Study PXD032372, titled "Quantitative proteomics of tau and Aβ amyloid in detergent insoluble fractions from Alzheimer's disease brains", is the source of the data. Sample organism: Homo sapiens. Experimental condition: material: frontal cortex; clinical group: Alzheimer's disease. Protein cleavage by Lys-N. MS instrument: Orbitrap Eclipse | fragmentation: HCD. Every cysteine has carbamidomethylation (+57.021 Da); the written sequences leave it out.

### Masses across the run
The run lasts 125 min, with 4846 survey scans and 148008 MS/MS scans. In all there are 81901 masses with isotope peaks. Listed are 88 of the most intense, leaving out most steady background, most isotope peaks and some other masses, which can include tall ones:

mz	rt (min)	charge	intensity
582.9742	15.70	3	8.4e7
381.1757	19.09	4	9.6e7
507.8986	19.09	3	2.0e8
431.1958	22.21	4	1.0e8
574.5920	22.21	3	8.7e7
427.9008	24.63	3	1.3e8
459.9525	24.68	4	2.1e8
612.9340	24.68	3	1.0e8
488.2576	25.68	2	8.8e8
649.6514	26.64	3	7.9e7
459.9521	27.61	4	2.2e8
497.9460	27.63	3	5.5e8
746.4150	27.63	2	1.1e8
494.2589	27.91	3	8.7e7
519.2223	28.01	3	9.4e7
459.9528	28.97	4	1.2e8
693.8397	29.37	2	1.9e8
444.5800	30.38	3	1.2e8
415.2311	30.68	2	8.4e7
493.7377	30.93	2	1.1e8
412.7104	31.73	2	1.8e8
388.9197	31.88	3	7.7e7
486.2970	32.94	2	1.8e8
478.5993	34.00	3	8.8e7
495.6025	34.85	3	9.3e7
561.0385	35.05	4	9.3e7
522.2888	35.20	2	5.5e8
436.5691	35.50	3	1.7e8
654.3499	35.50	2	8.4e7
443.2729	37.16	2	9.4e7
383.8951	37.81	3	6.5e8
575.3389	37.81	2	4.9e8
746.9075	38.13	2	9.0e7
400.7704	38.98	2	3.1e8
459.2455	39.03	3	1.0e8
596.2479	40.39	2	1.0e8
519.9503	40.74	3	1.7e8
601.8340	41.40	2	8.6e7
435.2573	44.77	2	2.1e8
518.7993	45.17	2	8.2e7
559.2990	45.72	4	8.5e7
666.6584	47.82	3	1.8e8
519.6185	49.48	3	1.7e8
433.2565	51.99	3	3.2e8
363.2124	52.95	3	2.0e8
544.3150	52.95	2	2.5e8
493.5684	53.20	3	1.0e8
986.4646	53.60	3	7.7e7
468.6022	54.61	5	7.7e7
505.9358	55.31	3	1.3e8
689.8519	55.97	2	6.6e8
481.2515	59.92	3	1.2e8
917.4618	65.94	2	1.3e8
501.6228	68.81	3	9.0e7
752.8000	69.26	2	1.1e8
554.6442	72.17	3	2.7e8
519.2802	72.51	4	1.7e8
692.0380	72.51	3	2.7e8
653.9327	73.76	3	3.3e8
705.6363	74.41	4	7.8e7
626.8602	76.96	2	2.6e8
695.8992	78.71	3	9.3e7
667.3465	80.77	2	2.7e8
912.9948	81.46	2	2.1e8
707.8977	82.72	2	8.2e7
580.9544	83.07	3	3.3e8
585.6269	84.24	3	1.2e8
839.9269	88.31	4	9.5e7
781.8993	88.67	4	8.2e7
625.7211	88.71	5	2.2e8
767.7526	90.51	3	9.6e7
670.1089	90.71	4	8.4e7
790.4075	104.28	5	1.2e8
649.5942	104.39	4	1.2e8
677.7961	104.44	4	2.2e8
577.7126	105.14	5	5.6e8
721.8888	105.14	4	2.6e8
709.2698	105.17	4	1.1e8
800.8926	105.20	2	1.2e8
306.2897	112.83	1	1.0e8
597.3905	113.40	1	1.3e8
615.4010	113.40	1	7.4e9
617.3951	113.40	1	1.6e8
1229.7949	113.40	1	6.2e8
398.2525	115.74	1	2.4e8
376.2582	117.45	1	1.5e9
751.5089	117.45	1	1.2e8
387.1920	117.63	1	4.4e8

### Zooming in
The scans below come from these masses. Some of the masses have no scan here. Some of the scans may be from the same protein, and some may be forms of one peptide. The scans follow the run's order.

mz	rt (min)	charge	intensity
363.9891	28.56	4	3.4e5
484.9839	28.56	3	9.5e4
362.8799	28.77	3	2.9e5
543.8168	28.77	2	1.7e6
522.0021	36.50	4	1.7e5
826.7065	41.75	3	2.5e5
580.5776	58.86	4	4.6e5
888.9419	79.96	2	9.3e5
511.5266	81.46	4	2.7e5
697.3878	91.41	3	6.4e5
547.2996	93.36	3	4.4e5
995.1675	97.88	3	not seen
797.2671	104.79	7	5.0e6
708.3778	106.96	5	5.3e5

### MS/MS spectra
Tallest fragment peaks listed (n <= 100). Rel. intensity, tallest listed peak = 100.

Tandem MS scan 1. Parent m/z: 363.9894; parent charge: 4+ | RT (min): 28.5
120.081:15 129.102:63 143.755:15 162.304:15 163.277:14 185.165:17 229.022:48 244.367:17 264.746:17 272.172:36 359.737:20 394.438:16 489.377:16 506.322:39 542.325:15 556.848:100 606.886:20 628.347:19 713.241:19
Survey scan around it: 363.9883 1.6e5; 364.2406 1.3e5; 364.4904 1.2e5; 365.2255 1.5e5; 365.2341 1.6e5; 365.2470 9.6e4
Top candidate: KLVTVIRSGVKPR
Conf.: 90%
Matched peaks: 272.172 y2, 359.737 parent-NH3++++, 506.322 y9++, 556.848 y10++

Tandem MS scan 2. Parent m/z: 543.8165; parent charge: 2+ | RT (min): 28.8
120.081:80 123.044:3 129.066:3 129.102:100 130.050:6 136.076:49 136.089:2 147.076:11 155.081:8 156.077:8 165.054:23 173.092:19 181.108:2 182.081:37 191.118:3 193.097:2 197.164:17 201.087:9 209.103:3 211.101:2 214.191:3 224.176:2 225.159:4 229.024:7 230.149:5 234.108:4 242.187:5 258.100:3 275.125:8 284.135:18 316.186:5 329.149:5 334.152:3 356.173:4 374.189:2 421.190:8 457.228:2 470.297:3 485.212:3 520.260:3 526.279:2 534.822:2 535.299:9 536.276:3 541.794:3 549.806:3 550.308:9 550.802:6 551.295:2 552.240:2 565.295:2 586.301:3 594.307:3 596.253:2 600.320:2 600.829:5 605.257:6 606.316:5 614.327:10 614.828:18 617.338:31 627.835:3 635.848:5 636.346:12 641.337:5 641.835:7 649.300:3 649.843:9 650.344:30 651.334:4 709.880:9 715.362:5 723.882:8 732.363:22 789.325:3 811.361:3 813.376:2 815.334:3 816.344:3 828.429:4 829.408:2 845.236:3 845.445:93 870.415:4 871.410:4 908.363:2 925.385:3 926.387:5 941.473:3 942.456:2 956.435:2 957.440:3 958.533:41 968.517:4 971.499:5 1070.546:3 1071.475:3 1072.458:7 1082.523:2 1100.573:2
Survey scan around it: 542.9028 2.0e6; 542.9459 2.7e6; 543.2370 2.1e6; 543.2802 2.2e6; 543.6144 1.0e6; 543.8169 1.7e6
Top candidate: KILDNRISQ
Conf.: 99%
Matched peaks: 129.066 y1-H2O, 130.050 y1-NH3, 147.076 y1, 214.191 a2, 224.176 b2-H2O, 225.159 b2-NH3, 234.108 y2, 242.187 b2, 470.297 b4, 535.299 parent-NH3++, 617.338 y5, 732.363 y6, 828.429 y7-NH3, 845.445 y7, 958.533 y8

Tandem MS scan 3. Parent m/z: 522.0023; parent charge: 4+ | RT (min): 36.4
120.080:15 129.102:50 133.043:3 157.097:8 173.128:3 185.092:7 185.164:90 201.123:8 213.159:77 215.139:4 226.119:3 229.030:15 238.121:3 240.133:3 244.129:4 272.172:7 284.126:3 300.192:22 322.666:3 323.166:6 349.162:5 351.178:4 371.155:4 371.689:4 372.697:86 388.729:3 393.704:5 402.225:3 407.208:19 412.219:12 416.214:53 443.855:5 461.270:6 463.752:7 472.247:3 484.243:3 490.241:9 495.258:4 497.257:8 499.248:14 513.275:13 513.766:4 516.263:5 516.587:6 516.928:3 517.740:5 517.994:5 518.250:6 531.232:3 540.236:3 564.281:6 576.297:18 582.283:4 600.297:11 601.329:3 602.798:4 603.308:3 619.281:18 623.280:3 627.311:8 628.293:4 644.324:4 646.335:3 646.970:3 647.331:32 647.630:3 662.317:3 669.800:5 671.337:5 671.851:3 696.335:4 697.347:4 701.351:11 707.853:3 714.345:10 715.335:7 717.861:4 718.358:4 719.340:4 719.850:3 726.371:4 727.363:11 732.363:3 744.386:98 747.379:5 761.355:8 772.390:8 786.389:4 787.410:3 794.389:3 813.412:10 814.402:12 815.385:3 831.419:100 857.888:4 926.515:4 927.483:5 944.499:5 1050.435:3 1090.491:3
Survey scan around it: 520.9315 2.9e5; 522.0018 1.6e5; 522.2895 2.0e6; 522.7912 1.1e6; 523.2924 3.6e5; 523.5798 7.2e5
Top candidate: KELDEEHSQELKEWRE
Conf.: 90%
Matched peaks: 240.133 b2-H2O, 490.241 y3, 495.258 y7++, 517.740 parent-NH3++++, 517.994 parent-NH3++++ 13C, 518.250 parent-NH3++++ 13C2, 540.236 b9-NH3++, 602.798 y9++, 619.281 y4, 662.317 y10-H2O++, 669.800 b11++, 671.337 y10++, 747.379 y5, 857.888 y13++
Probable second peptide in the scan: VLSPADKTNV (2+, m/z 522.29): 213.159 b2, 300.192 b3, 461.270 y4, 576.297 y5, 744.386 y7, 831.419 y8, 944.499 y9

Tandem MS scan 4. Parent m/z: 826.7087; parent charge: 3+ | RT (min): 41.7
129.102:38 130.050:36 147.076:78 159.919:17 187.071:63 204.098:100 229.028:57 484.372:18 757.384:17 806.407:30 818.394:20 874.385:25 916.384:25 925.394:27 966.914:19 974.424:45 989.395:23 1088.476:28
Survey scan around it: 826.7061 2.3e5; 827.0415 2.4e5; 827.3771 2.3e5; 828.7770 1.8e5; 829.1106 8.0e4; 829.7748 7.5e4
Top candidate: KVDEDSAEDTQSNDGKEVVEVGQ
Conf.: 90%
Matched peaks: 130.050 y1-NH3, 147.076 y1, 187.071 y2-NH3, 204.098 y2, 874.385 b8, 916.384 b17-NH3++, 974.424 b18++, 989.395 b9, 1088.476 b20++

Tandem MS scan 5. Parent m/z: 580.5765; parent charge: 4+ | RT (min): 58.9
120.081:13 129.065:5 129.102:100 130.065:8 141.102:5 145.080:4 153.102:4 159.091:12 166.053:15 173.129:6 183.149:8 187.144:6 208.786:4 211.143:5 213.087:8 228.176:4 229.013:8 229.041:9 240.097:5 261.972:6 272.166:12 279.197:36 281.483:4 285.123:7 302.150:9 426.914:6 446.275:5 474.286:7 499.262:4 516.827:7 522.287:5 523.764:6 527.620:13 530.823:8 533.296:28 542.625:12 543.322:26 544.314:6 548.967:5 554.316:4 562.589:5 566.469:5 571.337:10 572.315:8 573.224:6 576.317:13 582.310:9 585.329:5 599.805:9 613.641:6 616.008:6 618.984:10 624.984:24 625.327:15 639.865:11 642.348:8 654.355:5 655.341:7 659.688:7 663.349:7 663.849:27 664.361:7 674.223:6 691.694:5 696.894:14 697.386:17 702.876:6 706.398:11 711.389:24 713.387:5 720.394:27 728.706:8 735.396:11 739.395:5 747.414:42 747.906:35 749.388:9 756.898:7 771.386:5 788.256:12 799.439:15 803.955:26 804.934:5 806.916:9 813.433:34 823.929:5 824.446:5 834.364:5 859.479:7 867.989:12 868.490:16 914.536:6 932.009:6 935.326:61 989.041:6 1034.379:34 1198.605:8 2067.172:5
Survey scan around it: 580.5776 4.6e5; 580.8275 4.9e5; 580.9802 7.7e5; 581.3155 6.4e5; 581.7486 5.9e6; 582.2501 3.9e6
Top candidate: KTLNQQLTNHIRESLPALRS
Conf.: 99%
Matched peaks: 272.166 y5++, 426.914 y11+++, 446.275 y4, 543.322 y5, 571.337 y10++, 576.317 parent-NH3++++, 585.329 b5, 639.865 y11++, 659.688 y17+++, 696.894 y12++, 697.386 y18+++, 713.387 b6, 747.414 y13++, 803.955 y14++, 823.929 b14-NH3++, 859.479 y15-NH3++, 867.989 y15++, 868.490 y15++ 13C, 932.009 y16++, 989.041 y17++

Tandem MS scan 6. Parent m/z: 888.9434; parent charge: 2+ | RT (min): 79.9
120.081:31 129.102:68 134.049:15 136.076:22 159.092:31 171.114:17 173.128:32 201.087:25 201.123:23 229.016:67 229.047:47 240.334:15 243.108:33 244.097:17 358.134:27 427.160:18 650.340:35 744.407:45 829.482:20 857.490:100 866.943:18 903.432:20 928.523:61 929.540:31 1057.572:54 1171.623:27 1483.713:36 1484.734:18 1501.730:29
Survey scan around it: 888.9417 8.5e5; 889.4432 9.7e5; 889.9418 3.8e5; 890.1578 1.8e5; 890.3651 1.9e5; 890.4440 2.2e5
Top candidate: KTLSQWIAENQDSLGS
Conf.: 90%
Matched peaks: 159.092 imm(W), 171.114 internal LG, 173.128 internal LS-CO, 201.087 internal AE, 201.123 internal LS, 243.108 internal NQ, 358.134 internal NQD, 650.340 b11++, 744.407 b6, 857.490 b7, 928.523 b8, 1057.572 b9, 1171.623 b10, 1483.713 b13-H2O, 1501.730 b13

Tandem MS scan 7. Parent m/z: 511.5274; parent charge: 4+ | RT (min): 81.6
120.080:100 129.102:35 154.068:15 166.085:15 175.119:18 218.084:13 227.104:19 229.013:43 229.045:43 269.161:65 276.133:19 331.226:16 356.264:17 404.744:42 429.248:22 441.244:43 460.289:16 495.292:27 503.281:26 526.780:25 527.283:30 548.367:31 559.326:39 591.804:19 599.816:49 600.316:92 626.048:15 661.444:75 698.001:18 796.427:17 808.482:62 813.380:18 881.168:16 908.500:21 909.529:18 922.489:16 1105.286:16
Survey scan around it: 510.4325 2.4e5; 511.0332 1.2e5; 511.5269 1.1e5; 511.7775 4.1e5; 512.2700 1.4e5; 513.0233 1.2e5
Top candidate: KKVPEFQFLIGDEAATHL
Conf.: 90%
Matched peaks: 120.080 imm(F), 129.102 b2++, 269.161 y2, 356.264 b3, 429.248 b7++, 441.244 y4, 559.326 b9++, 813.380 y8

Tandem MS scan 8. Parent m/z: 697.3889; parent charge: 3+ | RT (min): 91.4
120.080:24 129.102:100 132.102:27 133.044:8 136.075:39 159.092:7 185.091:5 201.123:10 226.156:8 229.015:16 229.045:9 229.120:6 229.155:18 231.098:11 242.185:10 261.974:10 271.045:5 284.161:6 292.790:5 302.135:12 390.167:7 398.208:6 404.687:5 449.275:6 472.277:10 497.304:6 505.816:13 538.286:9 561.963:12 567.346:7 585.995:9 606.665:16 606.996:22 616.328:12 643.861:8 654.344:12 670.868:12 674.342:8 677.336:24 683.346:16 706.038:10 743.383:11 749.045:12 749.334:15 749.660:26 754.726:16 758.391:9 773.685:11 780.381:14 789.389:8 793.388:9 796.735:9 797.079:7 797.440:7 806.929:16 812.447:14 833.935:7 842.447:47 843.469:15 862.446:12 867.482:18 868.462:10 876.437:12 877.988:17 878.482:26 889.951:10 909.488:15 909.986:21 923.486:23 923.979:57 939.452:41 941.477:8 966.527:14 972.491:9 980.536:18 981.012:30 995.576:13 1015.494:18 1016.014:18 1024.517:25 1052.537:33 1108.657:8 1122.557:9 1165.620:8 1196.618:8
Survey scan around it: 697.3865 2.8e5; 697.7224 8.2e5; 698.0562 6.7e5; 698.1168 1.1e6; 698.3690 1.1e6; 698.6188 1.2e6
Top candidate: KLTEPKDLLIFRACCLL
Conf.: 99%
Matched peaks: 120.080 imm(F), 132.102 y1, 133.044 imm(C(cam)), 242.185 b2, 472.277 b4, 567.346 b10-H2O++, 812.447 b7, 843.469 b14++, 923.486 b15++, 939.452 y7, 1052.537 y8, 1165.620 y9

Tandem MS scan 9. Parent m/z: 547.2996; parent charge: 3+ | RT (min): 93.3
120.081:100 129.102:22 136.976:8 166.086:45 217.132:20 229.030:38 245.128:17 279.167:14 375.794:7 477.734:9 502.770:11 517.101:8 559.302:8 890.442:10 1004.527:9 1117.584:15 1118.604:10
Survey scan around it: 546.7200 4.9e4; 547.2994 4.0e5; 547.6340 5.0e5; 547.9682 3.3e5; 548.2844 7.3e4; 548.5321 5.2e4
Top candidate: KVKDTFNGNLPFLF
Conf.: 90%
Matched peaks: 120.081 imm(F), 166.086 y1, 217.132 internal PF-CO, 245.128 internal PF, 279.167 y2, 502.770 b9++, 559.302 b10++, 1004.527 b9, 1117.584 b10

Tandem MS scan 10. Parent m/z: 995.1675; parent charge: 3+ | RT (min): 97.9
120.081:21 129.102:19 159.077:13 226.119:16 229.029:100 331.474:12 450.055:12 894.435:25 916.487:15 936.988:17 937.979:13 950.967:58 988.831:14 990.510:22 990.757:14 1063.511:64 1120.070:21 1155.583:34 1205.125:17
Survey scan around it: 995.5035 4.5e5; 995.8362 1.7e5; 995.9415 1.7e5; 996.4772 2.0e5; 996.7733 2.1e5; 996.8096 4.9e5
Top candidate: KLQDAFSSIGQSCHLDLPQIAVVGGQSAG
Conf.: 90%
Matched peaks: 120.081 imm(F), 159.077 internal SA, 226.119 internal PQ, 894.435 b16++, 950.967 b17++, 990.510 b9, 1063.511 b19++, 1120.070 b20++, 1155.583 b21++, 1205.125 b22++

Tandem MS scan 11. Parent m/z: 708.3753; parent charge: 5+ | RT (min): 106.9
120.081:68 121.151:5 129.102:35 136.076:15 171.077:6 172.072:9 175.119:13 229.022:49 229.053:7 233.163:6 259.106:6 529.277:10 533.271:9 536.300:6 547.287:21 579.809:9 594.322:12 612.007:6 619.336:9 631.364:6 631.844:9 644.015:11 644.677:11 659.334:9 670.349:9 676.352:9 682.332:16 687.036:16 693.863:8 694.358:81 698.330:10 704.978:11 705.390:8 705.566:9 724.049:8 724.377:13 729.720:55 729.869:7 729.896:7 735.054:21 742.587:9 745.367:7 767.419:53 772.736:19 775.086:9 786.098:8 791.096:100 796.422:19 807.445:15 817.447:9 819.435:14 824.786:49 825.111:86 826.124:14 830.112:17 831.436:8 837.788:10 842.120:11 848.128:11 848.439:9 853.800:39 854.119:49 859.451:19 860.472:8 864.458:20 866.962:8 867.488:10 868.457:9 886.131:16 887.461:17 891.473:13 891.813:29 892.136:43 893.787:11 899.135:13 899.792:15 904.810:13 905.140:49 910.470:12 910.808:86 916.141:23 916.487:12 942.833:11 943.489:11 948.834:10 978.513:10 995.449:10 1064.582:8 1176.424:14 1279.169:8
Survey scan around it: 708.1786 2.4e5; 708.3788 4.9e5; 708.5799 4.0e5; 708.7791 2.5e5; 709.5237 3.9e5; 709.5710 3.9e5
Top candidate: KM(ox)AVTFIGNSTAIQELFKRISEQFTAMFRR isolated at M+1
Conf.: 90%
Matched peaks: 120.081 imm(F), 172.072 internal GN, 175.119 y1, 259.106 internal GNS, 529.277 b5-H2O, 533.271 b10++, 547.287 b5, 644.015 y15+++, 676.352 b6-H2O, 687.036 y16+++, 694.358 b6, 729.720 y17+++, 767.419 y18+++, 791.096 y19+++, 807.445 b7, 824.786 y20+++, 853.800 y21+++, 864.458 b8, 891.813 y22+++, 910.470 y7-H2O, 910.808 y23+++, 978.513 b9

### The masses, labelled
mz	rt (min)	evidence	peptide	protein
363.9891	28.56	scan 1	KLVTVIRSGVKPR	DCLK2
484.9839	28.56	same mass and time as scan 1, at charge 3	KLVTVIRSGVKPR	DCLK2
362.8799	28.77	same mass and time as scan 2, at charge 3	KILDNRISQ	MPI
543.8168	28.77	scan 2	KILDNRISQ	MPI
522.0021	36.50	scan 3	KELDEEHSQELKEWRE	SLK
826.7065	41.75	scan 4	KVDEDSAEDTQSNDGKEVVEVGQ	SLK
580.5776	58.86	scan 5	KTLNQQLTNHIRESLPALRS	DNM2
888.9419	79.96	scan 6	KTLSQWIAENQDSLGS	MPI
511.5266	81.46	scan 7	KKVPEFQFLIGDEAATHL	MPI
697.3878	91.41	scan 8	KLTEPKDLLIFRACCLL	MPI
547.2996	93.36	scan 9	KVKDTFNGNLPFLF	MPI
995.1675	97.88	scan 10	KLQDAFSSIGQSCHLDLPQIAVVGGQSAG	DNM2
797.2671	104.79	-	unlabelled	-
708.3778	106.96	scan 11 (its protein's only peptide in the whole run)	KM(ox)AVTFIGNSTAIQELFKRISEQFTAMFRR isolated at M+1	TUBB (rests on one peptide)

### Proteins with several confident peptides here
- Scans 2, 6, 7, 8 and 9: 5 peptides of Mannose-6-phosphate isomerase (MPI, P34949). These scans cover residues 60-98, 162-179 and 407-423 of its 423 residues.
- Scans 3 and 4: 2 peptides of STE20-like serine/threonine-protein kinase (SLK, Q9H2G2). These scans cover residues 560-582 and 1165-1180 of its 1235 residues.
- Scans 5 and 10: 2 peptides of Dynamin-2 (DNM2, P50570). These scans cover residues 15-43 and 279-298 of its 870 residues.